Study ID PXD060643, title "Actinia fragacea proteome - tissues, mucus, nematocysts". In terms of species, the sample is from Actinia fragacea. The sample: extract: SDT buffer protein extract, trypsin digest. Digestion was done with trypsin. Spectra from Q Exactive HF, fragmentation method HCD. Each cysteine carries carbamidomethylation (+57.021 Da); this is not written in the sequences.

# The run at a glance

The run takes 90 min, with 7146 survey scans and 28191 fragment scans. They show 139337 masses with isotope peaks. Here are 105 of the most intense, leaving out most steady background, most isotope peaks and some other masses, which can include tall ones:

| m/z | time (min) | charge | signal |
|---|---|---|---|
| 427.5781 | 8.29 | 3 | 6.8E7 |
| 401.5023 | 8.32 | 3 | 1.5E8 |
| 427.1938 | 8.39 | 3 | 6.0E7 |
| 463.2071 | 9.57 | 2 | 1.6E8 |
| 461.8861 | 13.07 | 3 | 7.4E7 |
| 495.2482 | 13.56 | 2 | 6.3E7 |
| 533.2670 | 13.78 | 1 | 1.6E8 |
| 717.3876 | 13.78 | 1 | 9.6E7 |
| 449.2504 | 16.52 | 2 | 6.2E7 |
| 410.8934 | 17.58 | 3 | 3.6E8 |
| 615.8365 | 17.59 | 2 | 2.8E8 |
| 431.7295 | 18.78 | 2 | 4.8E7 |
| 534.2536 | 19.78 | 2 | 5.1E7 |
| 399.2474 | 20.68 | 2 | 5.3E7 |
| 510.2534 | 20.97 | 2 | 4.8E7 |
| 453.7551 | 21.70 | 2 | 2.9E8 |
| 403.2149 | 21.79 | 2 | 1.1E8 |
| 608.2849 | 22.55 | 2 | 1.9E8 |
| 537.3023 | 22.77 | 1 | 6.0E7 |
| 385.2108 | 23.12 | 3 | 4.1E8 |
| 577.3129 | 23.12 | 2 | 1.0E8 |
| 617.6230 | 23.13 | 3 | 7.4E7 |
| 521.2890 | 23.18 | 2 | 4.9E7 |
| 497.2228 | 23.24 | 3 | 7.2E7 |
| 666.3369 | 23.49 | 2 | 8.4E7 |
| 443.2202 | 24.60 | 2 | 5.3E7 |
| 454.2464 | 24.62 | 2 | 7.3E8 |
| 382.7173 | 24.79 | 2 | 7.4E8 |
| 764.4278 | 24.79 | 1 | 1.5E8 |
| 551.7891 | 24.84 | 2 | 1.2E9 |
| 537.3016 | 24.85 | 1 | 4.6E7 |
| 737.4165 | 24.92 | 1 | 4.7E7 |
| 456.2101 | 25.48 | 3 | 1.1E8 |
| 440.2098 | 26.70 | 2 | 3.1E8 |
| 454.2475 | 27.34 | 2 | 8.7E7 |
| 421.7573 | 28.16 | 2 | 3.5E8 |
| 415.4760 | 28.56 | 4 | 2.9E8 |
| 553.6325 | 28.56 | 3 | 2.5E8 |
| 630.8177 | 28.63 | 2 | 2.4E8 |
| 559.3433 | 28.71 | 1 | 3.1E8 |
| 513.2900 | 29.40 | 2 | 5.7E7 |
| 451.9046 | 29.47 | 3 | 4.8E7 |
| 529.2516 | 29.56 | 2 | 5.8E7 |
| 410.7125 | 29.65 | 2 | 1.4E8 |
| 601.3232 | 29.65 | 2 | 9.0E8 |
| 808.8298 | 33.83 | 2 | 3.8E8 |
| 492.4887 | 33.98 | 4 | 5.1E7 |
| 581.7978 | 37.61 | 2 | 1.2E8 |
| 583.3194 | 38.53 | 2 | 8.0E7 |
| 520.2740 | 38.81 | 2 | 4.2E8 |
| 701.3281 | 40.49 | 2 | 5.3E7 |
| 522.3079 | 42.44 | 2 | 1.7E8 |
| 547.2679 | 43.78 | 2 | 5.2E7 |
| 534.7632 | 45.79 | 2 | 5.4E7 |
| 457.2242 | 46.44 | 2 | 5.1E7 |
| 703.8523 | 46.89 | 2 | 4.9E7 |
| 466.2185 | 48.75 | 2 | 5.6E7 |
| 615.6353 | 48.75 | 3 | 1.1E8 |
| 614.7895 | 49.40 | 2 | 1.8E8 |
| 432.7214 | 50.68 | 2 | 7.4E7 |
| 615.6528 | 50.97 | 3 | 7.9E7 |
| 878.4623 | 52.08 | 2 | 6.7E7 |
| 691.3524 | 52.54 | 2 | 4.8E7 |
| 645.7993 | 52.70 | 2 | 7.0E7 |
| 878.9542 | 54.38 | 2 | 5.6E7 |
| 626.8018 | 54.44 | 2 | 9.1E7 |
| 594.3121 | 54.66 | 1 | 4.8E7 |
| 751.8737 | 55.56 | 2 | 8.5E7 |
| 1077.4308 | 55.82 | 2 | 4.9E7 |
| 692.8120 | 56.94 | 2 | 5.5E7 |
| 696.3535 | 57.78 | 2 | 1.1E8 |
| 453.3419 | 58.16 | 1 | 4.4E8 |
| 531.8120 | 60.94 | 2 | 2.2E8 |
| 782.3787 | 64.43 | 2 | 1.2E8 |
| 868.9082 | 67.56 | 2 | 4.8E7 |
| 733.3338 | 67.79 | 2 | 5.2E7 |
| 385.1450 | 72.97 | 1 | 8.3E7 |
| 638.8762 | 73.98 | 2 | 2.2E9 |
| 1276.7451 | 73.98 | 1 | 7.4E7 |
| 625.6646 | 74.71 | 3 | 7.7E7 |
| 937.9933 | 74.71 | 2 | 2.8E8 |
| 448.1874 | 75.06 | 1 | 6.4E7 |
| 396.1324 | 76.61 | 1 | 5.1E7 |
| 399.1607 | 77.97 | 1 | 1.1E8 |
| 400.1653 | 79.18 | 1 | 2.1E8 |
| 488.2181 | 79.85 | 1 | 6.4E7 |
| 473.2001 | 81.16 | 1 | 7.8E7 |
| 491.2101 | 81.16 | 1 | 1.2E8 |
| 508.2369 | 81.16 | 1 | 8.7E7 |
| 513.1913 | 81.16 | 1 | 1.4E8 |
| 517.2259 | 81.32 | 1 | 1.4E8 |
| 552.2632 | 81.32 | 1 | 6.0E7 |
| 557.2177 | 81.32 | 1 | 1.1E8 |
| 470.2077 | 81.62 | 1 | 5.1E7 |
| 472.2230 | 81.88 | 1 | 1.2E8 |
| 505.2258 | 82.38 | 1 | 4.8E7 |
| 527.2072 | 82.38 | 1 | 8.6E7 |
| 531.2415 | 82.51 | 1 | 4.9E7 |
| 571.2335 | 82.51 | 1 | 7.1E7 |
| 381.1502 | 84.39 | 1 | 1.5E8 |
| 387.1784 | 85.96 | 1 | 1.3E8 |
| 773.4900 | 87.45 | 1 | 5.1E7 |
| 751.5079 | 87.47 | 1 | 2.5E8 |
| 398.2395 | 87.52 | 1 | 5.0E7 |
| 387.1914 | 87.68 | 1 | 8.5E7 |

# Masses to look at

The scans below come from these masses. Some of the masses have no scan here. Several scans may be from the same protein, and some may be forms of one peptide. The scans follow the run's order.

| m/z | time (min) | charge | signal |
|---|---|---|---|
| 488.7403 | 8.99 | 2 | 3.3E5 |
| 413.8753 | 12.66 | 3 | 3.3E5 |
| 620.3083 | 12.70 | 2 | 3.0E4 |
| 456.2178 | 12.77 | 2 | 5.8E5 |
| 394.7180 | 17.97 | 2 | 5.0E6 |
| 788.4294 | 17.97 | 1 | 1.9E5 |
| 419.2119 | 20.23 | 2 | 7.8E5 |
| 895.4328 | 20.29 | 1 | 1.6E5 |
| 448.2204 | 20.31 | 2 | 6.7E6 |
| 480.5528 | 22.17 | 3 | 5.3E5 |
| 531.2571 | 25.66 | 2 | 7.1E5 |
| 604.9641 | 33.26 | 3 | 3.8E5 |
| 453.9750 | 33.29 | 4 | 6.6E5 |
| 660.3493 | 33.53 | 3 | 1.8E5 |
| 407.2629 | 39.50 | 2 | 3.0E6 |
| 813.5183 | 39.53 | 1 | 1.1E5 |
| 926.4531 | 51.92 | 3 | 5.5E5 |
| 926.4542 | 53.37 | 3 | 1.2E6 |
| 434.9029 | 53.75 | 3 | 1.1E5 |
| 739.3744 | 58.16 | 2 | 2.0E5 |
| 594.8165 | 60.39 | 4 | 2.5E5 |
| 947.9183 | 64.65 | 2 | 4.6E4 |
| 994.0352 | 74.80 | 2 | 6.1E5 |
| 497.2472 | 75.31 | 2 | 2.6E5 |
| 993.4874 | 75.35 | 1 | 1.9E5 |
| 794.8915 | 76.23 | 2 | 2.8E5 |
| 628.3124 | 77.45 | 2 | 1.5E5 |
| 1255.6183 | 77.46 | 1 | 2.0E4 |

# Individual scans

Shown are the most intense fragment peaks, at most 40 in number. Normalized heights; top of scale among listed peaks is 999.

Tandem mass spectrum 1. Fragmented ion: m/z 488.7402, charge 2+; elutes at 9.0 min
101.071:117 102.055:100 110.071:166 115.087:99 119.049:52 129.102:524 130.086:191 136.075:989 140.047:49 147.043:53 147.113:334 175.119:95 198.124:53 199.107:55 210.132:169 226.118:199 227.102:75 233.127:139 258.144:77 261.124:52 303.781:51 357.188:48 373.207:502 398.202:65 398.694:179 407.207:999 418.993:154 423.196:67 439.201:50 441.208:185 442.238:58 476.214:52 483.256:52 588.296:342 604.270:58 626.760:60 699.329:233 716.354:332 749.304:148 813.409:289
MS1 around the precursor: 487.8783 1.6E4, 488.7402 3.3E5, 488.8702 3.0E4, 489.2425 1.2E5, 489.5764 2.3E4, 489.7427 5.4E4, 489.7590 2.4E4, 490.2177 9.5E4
Assignments:
147.113,y1 +K
373.207,y3 +PE
588.296,y5 +SQ
716.354,y6 +Q
813.409,y7 +P
407.207,y7^2
261.124,b2 +YP
476.214,b4 +QS
604.270,b5 +Q
129.102,y1-H2O
130.086,y1-NH3
258.144,y2-H2O
483.256,y4-H2O
699.329,y6-NH3
398.202,y7-H2O^2
398.694,y7-NH3^2
233.127,a2
198.124,int PQ-CO
199.107,int PE-CO
226.118,int PQ
227.102,int PE
441.208,int PQSQ
101.071,immonium Q
102.055,immonium E
136.075,immonium Y
Match: YPQSQPEK
Assignment confidence: very high, 99%
Close rivals: none
Protein: Trichohyalin-like isoform X1 (LOC116299023, A0A6P8IDH8, Actinia tenebrosa)

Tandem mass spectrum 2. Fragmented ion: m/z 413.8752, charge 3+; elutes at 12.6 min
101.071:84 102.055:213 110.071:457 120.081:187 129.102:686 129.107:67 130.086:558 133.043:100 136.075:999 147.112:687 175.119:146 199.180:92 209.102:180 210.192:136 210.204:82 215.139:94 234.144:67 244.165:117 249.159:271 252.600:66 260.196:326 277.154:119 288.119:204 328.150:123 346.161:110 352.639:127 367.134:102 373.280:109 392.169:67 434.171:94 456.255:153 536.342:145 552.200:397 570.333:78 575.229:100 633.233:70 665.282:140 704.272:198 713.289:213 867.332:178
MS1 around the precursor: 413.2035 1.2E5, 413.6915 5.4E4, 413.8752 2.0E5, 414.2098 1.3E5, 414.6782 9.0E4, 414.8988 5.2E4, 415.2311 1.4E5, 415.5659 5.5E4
Assignments:
147.112,y1 +K
260.196,y2 +I
373.280,y3 +I
536.342,y4 +Y
209.102,b2 +AH
346.161,b3 +H
575.229,b5 +ND
288.119,b5^2
704.272,b6 +E
352.639,b6^2
867.332,b7 +Y
434.171,b7^2
129.102,y1-H2O
130.086,y1-NH3
328.150,b3-H2O
249.159,int YI-CO
277.154,int YI
367.134,int HND
102.055,immonium E
110.071,immonium H
136.075,immonium Y
Match: AHHNDEYIIK
Assignment confidence: very high, 99%
Close rivals: none
Protein: Endothelin-converting enzyme 1-like (LOC116294768, A0A6P8HST7, Actinia tenebrosa)

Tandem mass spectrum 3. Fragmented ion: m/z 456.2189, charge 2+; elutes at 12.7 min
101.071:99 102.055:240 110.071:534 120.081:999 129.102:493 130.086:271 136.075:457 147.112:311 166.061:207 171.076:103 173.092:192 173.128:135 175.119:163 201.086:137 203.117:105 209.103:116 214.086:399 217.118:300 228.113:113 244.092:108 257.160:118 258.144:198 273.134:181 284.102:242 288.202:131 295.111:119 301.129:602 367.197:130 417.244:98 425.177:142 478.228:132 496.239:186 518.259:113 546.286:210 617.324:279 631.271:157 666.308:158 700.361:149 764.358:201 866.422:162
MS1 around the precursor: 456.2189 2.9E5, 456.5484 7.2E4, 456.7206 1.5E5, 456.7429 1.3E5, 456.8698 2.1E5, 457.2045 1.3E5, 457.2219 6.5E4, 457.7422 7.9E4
Assignments:
147.112,y1 +K
617.324,y5
764.358,y6 +M(ox)
295.111,b2 +FM(ox)
129.102,y1-H2O
130.086,y1-NH3
700.361,y6-CH4SO
101.071,immonium Q
120.081,immonium F
Match: FM(ox)DQNIK
Assignment confidence: high, 95%
Close rivals: none
Protein: Isoleucine--tRNA ligase, cytoplasmic (LOC116286646, A0A6P8GZZ4, Actinia tenebrosa)

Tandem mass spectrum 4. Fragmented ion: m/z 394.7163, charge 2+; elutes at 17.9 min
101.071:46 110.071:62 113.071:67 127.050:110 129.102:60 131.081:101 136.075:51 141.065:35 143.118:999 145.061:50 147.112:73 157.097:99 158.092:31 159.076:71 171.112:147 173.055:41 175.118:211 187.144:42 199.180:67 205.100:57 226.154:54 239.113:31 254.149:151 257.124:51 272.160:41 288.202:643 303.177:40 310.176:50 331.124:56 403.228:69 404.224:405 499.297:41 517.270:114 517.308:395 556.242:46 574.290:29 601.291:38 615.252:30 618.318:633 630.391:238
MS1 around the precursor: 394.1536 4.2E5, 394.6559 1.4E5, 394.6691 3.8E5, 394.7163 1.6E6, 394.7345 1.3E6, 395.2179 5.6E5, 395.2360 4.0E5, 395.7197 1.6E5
Assignments:
175.118,y1 +R
288.202,y2 +I
403.228,y3 +D
517.270,y4 +N
618.318,y5 +T
171.112,b2 +GI
272.160,b3 +T
158.092,y1-NH3
601.291,y5-NH3
254.149,b3-H2O
143.118,a2
331.124,int TND
Match: GITNDIR
Assignment confidence: very high, 98%
Close rivals: none
Protein: Endothelin-converting enzyme 1-like (LOC116294768, A0A6P8HST7, Actinia tenebrosa)

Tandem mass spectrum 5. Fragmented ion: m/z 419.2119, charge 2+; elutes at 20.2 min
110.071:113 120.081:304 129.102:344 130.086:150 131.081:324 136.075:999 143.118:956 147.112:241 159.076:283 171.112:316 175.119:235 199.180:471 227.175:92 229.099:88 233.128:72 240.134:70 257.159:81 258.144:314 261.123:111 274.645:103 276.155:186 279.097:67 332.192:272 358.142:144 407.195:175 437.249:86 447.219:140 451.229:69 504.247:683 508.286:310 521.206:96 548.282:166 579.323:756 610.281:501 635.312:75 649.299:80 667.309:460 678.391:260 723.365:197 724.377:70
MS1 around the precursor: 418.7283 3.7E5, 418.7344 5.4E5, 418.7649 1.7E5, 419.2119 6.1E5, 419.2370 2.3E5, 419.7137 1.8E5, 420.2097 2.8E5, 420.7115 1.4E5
Assignments:
147.112,y1 +K
276.155,y2 +E
407.195,y3 +M
504.247,y4 +P
667.309,y5 +Y
171.112,b2 +AV
129.102,y1-H2O
130.086,y1-NH3
258.144,y2-H2O
649.299,y5-H2O
143.118,a2
229.099,int PM
233.128,int YP-CO
261.123,int YP
358.142,int PME
521.206,int YPME
136.075,immonium Y
Match: AVYPMEK
Assignment confidence: high, 90%
Close rivals: none
Protein: LIM and SH3 domain protein Lasp-like (LOC116300074, A0A6P8IDY0, Actinia tenebrosa)

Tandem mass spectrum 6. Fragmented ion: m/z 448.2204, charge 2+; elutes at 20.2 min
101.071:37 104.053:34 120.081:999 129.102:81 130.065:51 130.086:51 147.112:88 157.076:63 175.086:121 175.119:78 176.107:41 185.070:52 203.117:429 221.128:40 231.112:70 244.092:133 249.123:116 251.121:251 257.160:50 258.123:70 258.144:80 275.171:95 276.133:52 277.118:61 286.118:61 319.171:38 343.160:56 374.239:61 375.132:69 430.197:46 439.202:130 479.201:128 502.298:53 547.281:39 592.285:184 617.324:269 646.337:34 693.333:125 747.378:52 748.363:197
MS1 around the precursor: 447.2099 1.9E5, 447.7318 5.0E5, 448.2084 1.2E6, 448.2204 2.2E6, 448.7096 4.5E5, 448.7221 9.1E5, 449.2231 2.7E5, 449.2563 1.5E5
Relative to scan 3, this peptide measures about 16.00 Da lighter. Shared peaks include scan 3's y1 and y5. Moved by the same mass: scan 3's y6 to 748.363.
Assignments:
147.112,y1 +K
374.239,y3 +NI
502.298,y4 +Q
617.324,y5 +D
748.363,y6 +M
129.102,y1-H2O
130.086,y1-NH3
251.121,a2
244.092,int DQ
375.132,int MDQ
101.071,immonium Q
104.053,immonium M
120.081,immonium F
Match: FMDQNIK
Assignment confidence: very high, 99%
Close rivals: none
Protein: Isoleucine--tRNA ligase, cytoplasmic (LOC116286646, A0A6P8GZZ4, Actinia tenebrosa)

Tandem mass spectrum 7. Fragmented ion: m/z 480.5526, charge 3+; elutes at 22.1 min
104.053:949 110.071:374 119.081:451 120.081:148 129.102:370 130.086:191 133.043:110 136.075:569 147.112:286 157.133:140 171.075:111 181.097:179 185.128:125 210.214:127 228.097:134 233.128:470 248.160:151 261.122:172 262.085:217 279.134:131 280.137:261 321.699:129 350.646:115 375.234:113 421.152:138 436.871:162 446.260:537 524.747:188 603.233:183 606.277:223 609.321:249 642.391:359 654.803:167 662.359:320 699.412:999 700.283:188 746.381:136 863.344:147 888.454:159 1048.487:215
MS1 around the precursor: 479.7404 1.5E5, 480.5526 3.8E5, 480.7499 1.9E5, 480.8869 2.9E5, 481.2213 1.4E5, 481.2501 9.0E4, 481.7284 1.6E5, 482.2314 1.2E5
Assignments:
147.112,y1 +K
248.160,y2 +T
446.260,y4 +PT
609.321,y5 +Y
746.381,y6 +H
888.454,y8 +AA
1048.487,y9 +C
524.747,y9^2
606.277,y10^2 +Y
654.803,y11^2 +P
436.871,y11^3
129.102,y1-H2O
130.086,y1-NH3
233.128,int PY-CO
261.122,int PY
421.152,int PYC
700.283,int PYCAAH
104.053,immonium M
110.071,immonium H
133.043,immonium C(cam)
136.075,immonium Y
Match: MPYCAAHYPTTK
Assignment confidence: very high, 99%
Close rivals: none
Protein: LIM and SH3 domain protein Lasp-like (LOC116300074, A0A6P8IDY0, Actinia tenebrosa)

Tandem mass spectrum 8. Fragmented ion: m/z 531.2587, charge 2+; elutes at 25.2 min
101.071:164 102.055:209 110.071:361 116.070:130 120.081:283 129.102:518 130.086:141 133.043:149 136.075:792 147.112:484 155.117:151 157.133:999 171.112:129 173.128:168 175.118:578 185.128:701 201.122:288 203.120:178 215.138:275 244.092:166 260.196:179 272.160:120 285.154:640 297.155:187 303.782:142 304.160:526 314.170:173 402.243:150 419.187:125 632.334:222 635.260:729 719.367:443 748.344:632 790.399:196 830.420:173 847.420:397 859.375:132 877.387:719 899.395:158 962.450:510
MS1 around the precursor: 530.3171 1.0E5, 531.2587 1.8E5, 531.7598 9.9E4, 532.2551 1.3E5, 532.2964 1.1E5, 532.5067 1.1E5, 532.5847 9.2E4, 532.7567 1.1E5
Assignments:
175.118,y1 +R
304.160,y2 +E
419.187,y3 +D
635.260,y5 +SE
748.344,y6 +L
877.387,y7 +E
185.128,b2 +AL
314.170,b3 +E
859.375,y7-H2O
157.133,a2
102.055,immonium E
Match: ALELSEDER
Assignment confidence: very high, 99%
Close rivals: none
Protein: Trichohyalin-like isoform X1 (LOC116299023, A0A6P8IDH8, Actinia tenebrosa)

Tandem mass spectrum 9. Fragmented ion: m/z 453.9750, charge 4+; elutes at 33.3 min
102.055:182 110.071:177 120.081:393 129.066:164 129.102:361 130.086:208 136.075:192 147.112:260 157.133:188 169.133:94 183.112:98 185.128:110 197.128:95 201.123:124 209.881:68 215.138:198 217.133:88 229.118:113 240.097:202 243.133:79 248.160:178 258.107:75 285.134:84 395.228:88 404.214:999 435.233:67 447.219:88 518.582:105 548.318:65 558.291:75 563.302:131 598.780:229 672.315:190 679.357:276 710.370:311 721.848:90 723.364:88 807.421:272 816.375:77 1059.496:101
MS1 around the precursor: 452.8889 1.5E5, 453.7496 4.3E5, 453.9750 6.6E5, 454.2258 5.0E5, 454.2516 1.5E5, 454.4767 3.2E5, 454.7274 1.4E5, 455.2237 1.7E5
Assignments:
147.112,y1 +K
248.160,y2 +T
395.228,y3 +F
558.291,y4 +Y
816.375,y6 +EE
1059.496,y8 +DK
598.780,y9^2 +H
672.315,y10^2 +F
721.848,y11^2 +V
243.133,b2 +LE
129.102,y1-H2O
130.086,y1-NH3
215.138,a2
102.055,immonium E
110.071,immonium H
120.081,immonium F
136.075,immonium Y
Match: LEQVFHDKEEYFTK
Assignment confidence: very high, 99%
Close rivals: none
Protein: a variant or close relative of Uncharacterized protein LOC116299663 (LOC116299663, A0A6P8IDF9, Actinia tenebrosa)

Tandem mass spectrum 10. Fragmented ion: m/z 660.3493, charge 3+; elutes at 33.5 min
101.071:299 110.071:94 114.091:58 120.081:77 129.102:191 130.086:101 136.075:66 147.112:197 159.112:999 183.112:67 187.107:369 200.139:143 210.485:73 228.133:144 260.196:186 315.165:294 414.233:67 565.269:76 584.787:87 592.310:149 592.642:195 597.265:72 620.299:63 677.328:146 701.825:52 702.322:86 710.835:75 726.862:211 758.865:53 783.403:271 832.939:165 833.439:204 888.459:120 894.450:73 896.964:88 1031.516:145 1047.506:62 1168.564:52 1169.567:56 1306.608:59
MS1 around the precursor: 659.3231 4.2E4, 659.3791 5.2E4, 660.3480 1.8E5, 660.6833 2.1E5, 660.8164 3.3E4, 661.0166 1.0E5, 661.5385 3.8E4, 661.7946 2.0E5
Assignments:
147.112,y1 +K
260.196,y2 +I
894.450,y7
1031.516,y8 +H
1168.564,y9 +H
584.787,y9^2
677.328,y11^2 +NA
726.862,y12^2 +V
783.403,y13^2 +I
832.939,y14^2 +V
896.964,y15^2 +Q
187.107,b2 +SV
315.165,b3 +Q
414.233,b4 +V
129.102,y1-H2O
130.086,y1-NH3
888.459,y15-NH3^2
159.112,a2
200.139,int VQ-CO
228.133,int VQ
101.071,immonium Q
110.071,immonium H
136.075,immonium Y
833.439,y14^2 13C
1169.567,y9 13C
Match: SVQVIVNAHHNDEYIIK
Assignment confidence: very high, 99%
Close rivals: none
Protein: Endothelin-converting enzyme 1-like (LOC116294768, A0A6P8HST7, Actinia tenebrosa)

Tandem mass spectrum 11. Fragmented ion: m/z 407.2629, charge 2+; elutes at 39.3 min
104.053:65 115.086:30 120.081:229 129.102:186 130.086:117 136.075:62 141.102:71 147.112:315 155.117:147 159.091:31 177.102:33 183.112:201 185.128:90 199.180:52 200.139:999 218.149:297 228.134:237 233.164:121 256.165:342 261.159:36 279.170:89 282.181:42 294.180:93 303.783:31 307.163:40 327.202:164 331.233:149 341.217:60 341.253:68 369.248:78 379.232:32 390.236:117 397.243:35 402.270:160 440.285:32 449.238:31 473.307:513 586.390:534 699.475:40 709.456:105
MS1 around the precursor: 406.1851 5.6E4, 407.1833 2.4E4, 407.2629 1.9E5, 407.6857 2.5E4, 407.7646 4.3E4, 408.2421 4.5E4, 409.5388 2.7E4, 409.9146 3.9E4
Assignments:
147.112,y1 +K
218.149,y2 +A
331.233,y3 +L
402.270,y4 +A
473.307,y5 +A
586.390,y6 +I
699.475,y7 +L
228.134,b2 +NL
341.217,b3 +I
129.102,y1-H2O
130.086,y1-NH3
200.139,a2
185.128,int IA
256.165,int IAA
327.202,int AALA
369.248,int LIAA
Match: NLIAALAK
Assignment confidence: very high, 99%
Close rivals: none
Protein: Uncharacterized protein LOC116305028 (LOC116305028, A0A6P8IUU8, Actinia tenebrosa)

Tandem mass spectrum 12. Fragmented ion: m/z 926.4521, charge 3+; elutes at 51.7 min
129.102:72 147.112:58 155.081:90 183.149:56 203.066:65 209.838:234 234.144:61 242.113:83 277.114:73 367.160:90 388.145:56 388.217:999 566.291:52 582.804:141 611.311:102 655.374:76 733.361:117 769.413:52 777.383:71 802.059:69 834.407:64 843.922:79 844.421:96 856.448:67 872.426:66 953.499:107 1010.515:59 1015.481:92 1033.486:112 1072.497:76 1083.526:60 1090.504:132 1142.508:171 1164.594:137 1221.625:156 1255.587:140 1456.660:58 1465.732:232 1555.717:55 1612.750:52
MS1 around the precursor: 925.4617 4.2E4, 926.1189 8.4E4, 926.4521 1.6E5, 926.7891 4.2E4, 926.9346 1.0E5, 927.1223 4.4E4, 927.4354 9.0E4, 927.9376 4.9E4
Assignments:
147.112,y1 +K
234.144,y2 +S
388.217,y4 +PG
655.374,y7 +PGL
769.413,y9 +GG
856.448,y10 +S
953.499,y11 +P
1010.515,y12 +G
1164.594,y14 +PG
582.804,y14^2
1221.625,y15 +G
611.311,y15^2
843.922,y20^2
872.426,y21^2 +G
155.081,b2 +GP
242.113,b3 +S
129.102,y1-H2O
367.160,int PPGD
844.421,y20^2 13C
Match: GPSGPP(ox)GSNGPLGPPGDVGPGGPSGGPGLPGSK
Assignment confidence: very low, 30%
Close rivals: other [moderate, 70%]
Protein: Collagen alpha-1(I) chain-like (LOC116293465, A0A6P8HLZ0, Actinia tenebrosa), if the peptide is right

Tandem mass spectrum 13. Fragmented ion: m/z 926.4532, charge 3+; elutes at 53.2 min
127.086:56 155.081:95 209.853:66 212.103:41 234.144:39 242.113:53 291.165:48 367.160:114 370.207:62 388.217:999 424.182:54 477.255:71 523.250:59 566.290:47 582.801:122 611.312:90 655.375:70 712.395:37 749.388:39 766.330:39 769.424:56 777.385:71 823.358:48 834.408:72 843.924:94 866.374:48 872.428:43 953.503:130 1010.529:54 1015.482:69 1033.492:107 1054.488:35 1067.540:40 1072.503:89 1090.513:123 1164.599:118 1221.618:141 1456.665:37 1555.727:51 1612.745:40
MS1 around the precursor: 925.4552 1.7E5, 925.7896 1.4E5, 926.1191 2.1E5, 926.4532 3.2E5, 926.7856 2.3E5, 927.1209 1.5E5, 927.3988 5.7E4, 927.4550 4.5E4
Assignments:
234.144,y2 +SK
291.165,y3 +G
388.217,y4 +P
655.375,y7 +PGL
712.395,y8 +G
769.424,y9 +G
953.503,y11 +PS
477.255,y11^2
1010.529,y12 +G
1067.540,y13 +G
1164.599,y14 +P
582.801,y14^2
1221.618,y15 +G
611.312,y15^2
843.924,y20^2
872.428,y21^2 +G
155.081,b2 +GP
242.113,b3 +S
370.207,y4-H2O
127.086,a2
212.103,int GPG
367.160,int PPGD
523.250,int PPGDVG
Match: GPSGPP(ox)GSNGPLGPPGDVGPGGPSGGPGLPGSK
Assignment confidence: very low, 30%
Close rivals: other [moderate, 70%]
Protein: Collagen alpha-1(I) chain-like (LOC116293465, A0A6P8HLZ0, Actinia tenebrosa), if the peptide is right

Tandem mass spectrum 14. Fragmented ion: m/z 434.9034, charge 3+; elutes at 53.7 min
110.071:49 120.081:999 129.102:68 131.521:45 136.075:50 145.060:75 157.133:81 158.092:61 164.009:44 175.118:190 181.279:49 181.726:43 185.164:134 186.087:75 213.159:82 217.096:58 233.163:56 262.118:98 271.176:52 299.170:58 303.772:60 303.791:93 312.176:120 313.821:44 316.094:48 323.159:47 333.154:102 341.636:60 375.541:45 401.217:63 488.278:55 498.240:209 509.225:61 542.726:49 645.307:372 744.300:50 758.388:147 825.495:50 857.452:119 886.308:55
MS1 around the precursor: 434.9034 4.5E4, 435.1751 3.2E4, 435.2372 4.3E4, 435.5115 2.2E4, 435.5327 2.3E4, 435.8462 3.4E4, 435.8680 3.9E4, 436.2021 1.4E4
Assignments:
175.118,y1 +R
312.176,y2 +H
498.240,y4 +GE
645.307,y5 +F
323.159,y5^2
758.388,y6 +I
857.452,y7 +V
262.118,b2 +FN
333.154,b3 +A
158.092,y1-NH3
185.164,int LV-CO
186.087,int NA
213.159,int LV
299.170,int NAL
110.071,immonium H
120.081,immonium F
Match: FNALVIFGEHR
Assignment confidence: very high, 99%
Close rivals: none
Protein: Dipeptidyl peptidase 2-like (LOC116302681, A0A6P8ILP8, Actinia tenebrosa)

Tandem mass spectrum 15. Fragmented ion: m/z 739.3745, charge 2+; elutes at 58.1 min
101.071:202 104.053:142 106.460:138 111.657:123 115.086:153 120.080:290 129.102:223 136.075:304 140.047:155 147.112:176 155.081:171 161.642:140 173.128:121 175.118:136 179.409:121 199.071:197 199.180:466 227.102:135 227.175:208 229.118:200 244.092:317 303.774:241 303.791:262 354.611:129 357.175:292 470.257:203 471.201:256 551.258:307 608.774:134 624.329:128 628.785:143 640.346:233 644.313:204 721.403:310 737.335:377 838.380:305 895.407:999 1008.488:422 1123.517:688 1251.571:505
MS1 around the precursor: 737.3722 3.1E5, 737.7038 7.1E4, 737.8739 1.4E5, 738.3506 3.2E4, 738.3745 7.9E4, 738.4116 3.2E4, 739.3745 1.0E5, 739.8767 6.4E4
Assignments:
175.118,y1 +R
551.258,y5
737.335,y6 +W
838.380,y7 +T
895.407,y8 +G
1008.488,y9 +L
1123.517,y10 +D
1251.571,y11 +Q
227.175,b2 +LI
470.257,b4 +QD
199.180,a2
229.118,int DL
244.092,int QD
357.175,int IQD
101.071,immonium Q
104.053,immonium M
Match: LIQDLGTWSMTGR
Assignment confidence: very high, 99%
Close rivals: none
Protein: Endothelin-converting enzyme 1-like (LOC116294768, A0A6P8HST7, Actinia tenebrosa)

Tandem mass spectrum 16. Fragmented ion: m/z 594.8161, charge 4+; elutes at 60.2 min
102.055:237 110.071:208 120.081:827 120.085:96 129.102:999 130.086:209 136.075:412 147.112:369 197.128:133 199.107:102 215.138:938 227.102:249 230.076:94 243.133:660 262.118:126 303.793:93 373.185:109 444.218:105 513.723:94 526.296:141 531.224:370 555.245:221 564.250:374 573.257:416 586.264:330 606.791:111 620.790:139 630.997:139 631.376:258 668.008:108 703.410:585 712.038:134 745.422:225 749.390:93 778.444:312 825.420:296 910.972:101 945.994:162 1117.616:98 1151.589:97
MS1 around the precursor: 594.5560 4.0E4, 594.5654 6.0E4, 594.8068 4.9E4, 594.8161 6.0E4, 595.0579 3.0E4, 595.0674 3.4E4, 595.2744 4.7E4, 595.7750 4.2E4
Assignments:
147.112,y1 +K
703.410,y6
526.296,y9^2 +GYK
825.420,y14^2
945.994,y17^2 +AGI
630.997,y17^3
243.133,b2 +IE
129.102,y1-H2O
130.086,y1-NH3
215.138,a2
373.185,int PFQ
444.218,int PFQA
102.055,immonium E
110.071,immonium H
120.081,immonium F
136.075,immonium Y
Match: IELEAGIHQAFDGYKPFQALK isolated at M+1
Assignment confidence: high, 90%
Close rivals: none
Protein: Uncharacterized protein LOC116305028 (LOC116305028, A0A6P8IUU8, Actinia tenebrosa)

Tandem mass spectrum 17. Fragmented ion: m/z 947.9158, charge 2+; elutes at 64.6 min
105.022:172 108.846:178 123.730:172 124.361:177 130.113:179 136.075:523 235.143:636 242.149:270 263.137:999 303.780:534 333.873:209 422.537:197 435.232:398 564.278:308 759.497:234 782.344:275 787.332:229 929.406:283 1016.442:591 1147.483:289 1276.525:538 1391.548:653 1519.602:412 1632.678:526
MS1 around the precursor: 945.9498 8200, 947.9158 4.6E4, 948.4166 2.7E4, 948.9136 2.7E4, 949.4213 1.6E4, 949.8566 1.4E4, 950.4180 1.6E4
Assignments:
435.232,y3 +PYR
564.278,y4 +E
782.344,y6 +MS
929.406,y7 +F
1016.442,y8 +S
1147.483,y9 +M
1276.525,y10 +E
1391.548,y11 +D
1519.602,y12 +Q
1632.678,y13 +I
263.137,b2 +YV
235.143,a2
242.149,int IQ
136.075,immonium Y
Match: YVIQDEMSFMSEPYR
Assignment confidence: very high, 99%
Close rivals: none
Protein: Endothelin-converting enzyme 1-like (LOC116294768, A0A6P8HST7, Actinia tenebrosa)

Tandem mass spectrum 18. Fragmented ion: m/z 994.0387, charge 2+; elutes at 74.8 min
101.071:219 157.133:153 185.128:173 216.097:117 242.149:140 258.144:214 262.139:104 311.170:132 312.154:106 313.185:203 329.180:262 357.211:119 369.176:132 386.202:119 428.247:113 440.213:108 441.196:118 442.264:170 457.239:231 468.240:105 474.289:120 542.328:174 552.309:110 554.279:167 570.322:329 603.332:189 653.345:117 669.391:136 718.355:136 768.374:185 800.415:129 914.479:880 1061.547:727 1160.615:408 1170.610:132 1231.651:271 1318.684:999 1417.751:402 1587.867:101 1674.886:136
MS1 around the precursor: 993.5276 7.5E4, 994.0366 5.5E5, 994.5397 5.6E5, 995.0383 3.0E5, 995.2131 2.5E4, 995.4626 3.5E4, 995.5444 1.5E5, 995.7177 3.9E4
Assignments:
262.139,y2 +N(deam)K
474.289,y4 +LV
603.332,y5 +E
718.355,y6 +D
914.479,y8 +PV
1061.547,y9 +F
1160.615,y10 +V
1231.651,y11 +A
1318.684,y12 +S
1417.751,y13 +V
1587.867,y15 +GL
1674.886,y16 +S
185.128,b2 +AL
313.185,b3 +Q
457.239,b5 +SG
570.322,b6 +L
669.391,b7 +V
440.213,b5-NH3
552.309,b6-H2O
157.133,a2
542.328,a6
216.097,int QS
242.149,int LQ
258.144,int SGL
311.170,int LQS-H2O
312.154,int PVD
329.180,int LQS
357.211,int SGLV
386.202,int LQSG
441.196,int PVDE
554.279,int PVDEL
653.345,int PVDELV
101.071,immonium Q
Match: ALQSGLVSAVFPVDELVN(deam)K
Assignment confidence: very high, 99%
Close rivals: none
Protein: Enoyl-CoA hydratase, mitochondrial (LOC116298439, A0A6P8IBE5, Actinia tenebrosa)

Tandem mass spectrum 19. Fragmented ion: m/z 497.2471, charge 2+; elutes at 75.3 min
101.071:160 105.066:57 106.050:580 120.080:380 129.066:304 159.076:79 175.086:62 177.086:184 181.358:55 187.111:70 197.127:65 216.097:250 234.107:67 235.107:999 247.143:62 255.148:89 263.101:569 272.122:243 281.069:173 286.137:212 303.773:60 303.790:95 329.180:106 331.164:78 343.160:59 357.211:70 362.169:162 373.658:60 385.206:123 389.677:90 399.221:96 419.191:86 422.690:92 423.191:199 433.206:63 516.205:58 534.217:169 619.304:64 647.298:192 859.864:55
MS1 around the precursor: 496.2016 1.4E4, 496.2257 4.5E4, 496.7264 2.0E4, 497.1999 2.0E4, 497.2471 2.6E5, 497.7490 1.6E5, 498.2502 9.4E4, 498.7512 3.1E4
Assignments:
106.050,y1 +S
177.086,y2 +A
234.107,y3 +G
263.101,b2 +DF
362.169,b3 +V
419.191,b4 +G
534.217,b5 +D
647.298,b6 +I
159.076,y2-H2O
216.097,y3-H2O
329.180,y4-H2O
516.205,b5-H2O
235.107,a2
619.304,a6
101.071,int GA-CO
129.066,int GA
247.143,int FV
272.122,int VGD
286.137,int GDI
385.206,int VGDI
399.221,int GDII
120.080,immonium F
Match: DFVGDIIGAS
Assignment confidence: very high, 99%
Close rivals: none
Protein: Endothelin-converting enzyme 1-like (LOC116294768, A0A6P8HST7, Actinia tenebrosa)

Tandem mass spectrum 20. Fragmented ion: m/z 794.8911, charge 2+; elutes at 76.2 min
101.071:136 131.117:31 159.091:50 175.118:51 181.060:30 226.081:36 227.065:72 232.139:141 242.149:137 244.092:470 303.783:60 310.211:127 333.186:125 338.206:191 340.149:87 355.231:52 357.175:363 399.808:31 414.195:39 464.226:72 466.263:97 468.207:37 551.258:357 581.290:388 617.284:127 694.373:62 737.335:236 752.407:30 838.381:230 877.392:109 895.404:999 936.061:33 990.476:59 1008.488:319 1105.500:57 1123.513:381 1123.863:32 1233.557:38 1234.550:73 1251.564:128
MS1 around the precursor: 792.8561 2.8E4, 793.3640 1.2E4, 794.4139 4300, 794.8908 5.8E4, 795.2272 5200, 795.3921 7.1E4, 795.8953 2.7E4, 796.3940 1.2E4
Compared with scan 15, this peptide measures about 111.03 Da heavier. Recurring here: scan 15's y1, y5, y6, y7, y8, y9, y10 and y11. Shifted by that mass: scan 15's b2 to 338.206 (b3 here), b4 to 581.290 (b5 here).
Assignments:
175.118,y1 +R
232.139,y2 +G
333.186,y3 +T
464.226,y4 +M
551.258,y5 +S
737.335,y6 +W
838.381,y7 +T
895.404,y8 +G
1008.488,y9 +L
1123.513,y10 +D
1251.564,y11 +Q
338.206,b3 +(pyro)-QLI
466.263,b4 +Q
581.290,b5 +D
694.373,b6 +L
877.392,y8-H2O
990.476,y9-H2O
1105.500,y10-H2O
1233.557,y11-H2O
1234.550,y11-NH3
617.284,y11-H2O^2
310.211,a3
242.149,int IQ
244.092,int QD
355.231,int LIQ
357.175,int IQD
414.195,int QDLG
101.071,immonium Q
159.091,immonium W
Match: (pyro)-QLIQDLGTWSMTGR
Assignment confidence: very high, 99%
Close rivals: none
Protein: Endothelin-converting enzyme 1-like (LOC116294768, A0A6P8HST7, Actinia tenebrosa)

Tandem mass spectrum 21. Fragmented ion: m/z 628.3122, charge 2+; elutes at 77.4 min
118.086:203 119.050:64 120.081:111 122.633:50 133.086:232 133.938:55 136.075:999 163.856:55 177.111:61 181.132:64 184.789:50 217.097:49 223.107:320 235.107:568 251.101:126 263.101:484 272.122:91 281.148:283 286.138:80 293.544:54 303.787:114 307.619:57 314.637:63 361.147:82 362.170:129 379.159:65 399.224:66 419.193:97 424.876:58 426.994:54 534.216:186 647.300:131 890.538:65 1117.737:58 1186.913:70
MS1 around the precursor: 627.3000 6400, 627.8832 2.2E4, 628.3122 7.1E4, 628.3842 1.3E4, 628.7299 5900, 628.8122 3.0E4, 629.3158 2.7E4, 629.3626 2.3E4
Relative to scan 19, the neutral mass is about 262.13 Da heavier. Recurring here: that scan's b2, b3, b4, b5 and b6.
Assignments:
118.086,y1 +V
281.148,y2 +Y
263.101,b2 +DF
362.170,b3 +V
419.193,b4 +G
534.216,b5 +D
647.300,b6 +I
235.107,a2
223.107,int SY-CO
251.101,int SY
272.122,int VGD
286.138,int GDI
379.159,int GASY
399.224,int GDII
120.081,immonium F
136.075,immonium Y
Match: DFVGDIIGASYV
Assignment confidence: very high, 99%
Close rivals: none
Protein: Endothelin-converting enzyme 1-like (LOC116294768, A0A6P8HST7, Actinia tenebrosa)

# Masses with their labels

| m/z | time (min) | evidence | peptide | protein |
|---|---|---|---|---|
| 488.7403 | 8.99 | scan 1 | YPQSQPEK | Trichohyalin-like isoform X1 (A0A6P8IDH8) |
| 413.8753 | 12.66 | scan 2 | AHHNDEYIIK | Endothelin-converting enzyme 1-like (A0A6P8HST7) |
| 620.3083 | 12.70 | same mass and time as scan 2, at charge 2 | AHHNDEYIIK | Endothelin-converting enzyme 1-like (A0A6P8HST7) |
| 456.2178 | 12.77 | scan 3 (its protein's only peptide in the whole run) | FM(ox)DQNIK | Isoleucine--tRNA ligase, cytoplasmic (A0A6P8GZZ4) (rests on one peptide) |
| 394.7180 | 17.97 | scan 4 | GITNDIR | Endothelin-converting enzyme 1-like (A0A6P8HST7) |
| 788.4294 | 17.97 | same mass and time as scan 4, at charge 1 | GITNDIR | Endothelin-converting enzyme 1-like (A0A6P8HST7) |
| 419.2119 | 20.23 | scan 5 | AVYPMEK | LIM and SH3 domain protein Lasp-like (A0A6P8IDY0) |
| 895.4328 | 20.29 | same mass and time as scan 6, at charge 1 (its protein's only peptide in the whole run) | FMDQNIK | Isoleucine--tRNA ligase, cytoplasmic (A0A6P8GZZ4) (rests on one peptide) |
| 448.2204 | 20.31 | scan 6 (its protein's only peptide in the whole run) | FMDQNIK | Isoleucine--tRNA ligase, cytoplasmic (A0A6P8GZZ4) (rests on one peptide) |
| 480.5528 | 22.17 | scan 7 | MPYCAAHYPTTK | LIM and SH3 domain protein Lasp-like (A0A6P8IDY0) |
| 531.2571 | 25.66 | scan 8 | ALELSEDER | Trichohyalin-like isoform X1 (A0A6P8IDH8) |
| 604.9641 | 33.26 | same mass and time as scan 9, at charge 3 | LEQVFHDKEEYFTK | a variant or close relative of Uncharacterized protein LOC116299663 (A0A6P8IDF9) |
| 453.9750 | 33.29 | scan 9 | LEQVFHDKEEYFTK | a variant or close relative of Uncharacterized protein LOC116299663 (A0A6P8IDF9) |
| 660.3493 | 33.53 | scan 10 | SVQVIVNAHHNDEYIIK | Endothelin-converting enzyme 1-like (A0A6P8HST7) |
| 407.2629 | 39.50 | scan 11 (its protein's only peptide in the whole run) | NLIAALAK | Uncharacterized protein LOC116305028 (A0A6P8IUU8) (rests on one peptide) |
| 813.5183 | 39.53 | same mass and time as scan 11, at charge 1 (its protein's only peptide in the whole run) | NLIAALAK | Uncharacterized protein LOC116305028 (A0A6P8IUU8) (rests on one peptide) |
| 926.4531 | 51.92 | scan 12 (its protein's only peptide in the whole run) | GPSGPP(ox)GSNGPLGPPGDVGPGGPSGGPGLPGSK (only a guess) | Collagen alpha-1(I) chain-like (A0A6P8HLZ0), if the peptide is right (rests on one peptide) |
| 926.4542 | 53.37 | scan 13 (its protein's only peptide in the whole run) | GPSGPP(ox)GSNGPLGPPGDVGPGGPSGGPGLPGSK (only a guess) | Collagen alpha-1(I) chain-like (A0A6P8HLZ0), if the peptide is right (rests on one peptide) |
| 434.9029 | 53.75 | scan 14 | FNALVIFGEHR | Dipeptidyl peptidase 2-like (A0A6P8ILP8) |
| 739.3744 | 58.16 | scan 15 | LIQDLGTWSMTGR | Endothelin-converting enzyme 1-like (A0A6P8HST7) |
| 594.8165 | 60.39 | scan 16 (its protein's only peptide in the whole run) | IELEAGIHQAFDGYKPFQALK isolated at M+1 | Uncharacterized protein LOC116305028 (A0A6P8IUU8) (rests on one peptide) |
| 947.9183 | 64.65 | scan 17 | YVIQDEMSFMSEPYR | Endothelin-converting enzyme 1-like (A0A6P8HST7) |
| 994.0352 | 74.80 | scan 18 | ALQSGLVSAVFPVDELVN(deam)K | Enoyl-CoA hydratase, mitochondrial (A0A6P8IBE5) |
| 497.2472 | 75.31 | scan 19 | DFVGDIIGAS | Endothelin-converting enzyme 1-like (A0A6P8HST7) |
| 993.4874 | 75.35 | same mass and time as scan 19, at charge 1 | DFVGDIIGAS | Endothelin-converting enzyme 1-like (A0A6P8HST7) |
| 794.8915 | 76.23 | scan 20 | (pyro)-QLIQDLGTWSMTGR | Endothelin-converting enzyme 1-like (A0A6P8HST7) |
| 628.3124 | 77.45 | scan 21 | DFVGDIIGASYV | Endothelin-converting enzyme 1-like (A0A6P8HST7) |
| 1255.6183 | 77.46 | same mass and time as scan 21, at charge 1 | DFVGDIIGASYV | Endothelin-converting enzyme 1-like (A0A6P8HST7) |

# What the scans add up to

- Scans 1 and 8: 2 peptides of Trichohyalin-like isoform X1 (LOC116299023, A0A6P8IDH8, Actinia tenebrosa). These scans cover residues 1146-1153 and 1422-1430 of its 2208 residues.
- Scans 2, 4, 10, 15, 17, 19, 20 and 21: 8 peptides of Endothelin-converting enzyme 1-like (LOC116294768, A0A6P8HST7, Actinia tenebrosa). These scans cover residues 159-172, 200-216, 350-364, 395-406 and 422-428 of its 736 residues.
- Scans 5 and 7: 2 peptides of LIM and SH3 domain protein Lasp-like (LOC116300074, A0A6P8IDY0, Actinia tenebrosa). These scans cover residues 11-17 and 50-61 of its 240 residues.
- Scans 11 and 16: 2 peptides of Uncharacterized protein LOC116305028 (LOC116305028, A0A6P8IUU8, Actinia tenebrosa). These scans cover residues 76-96 and 125-132 of its 252 residues.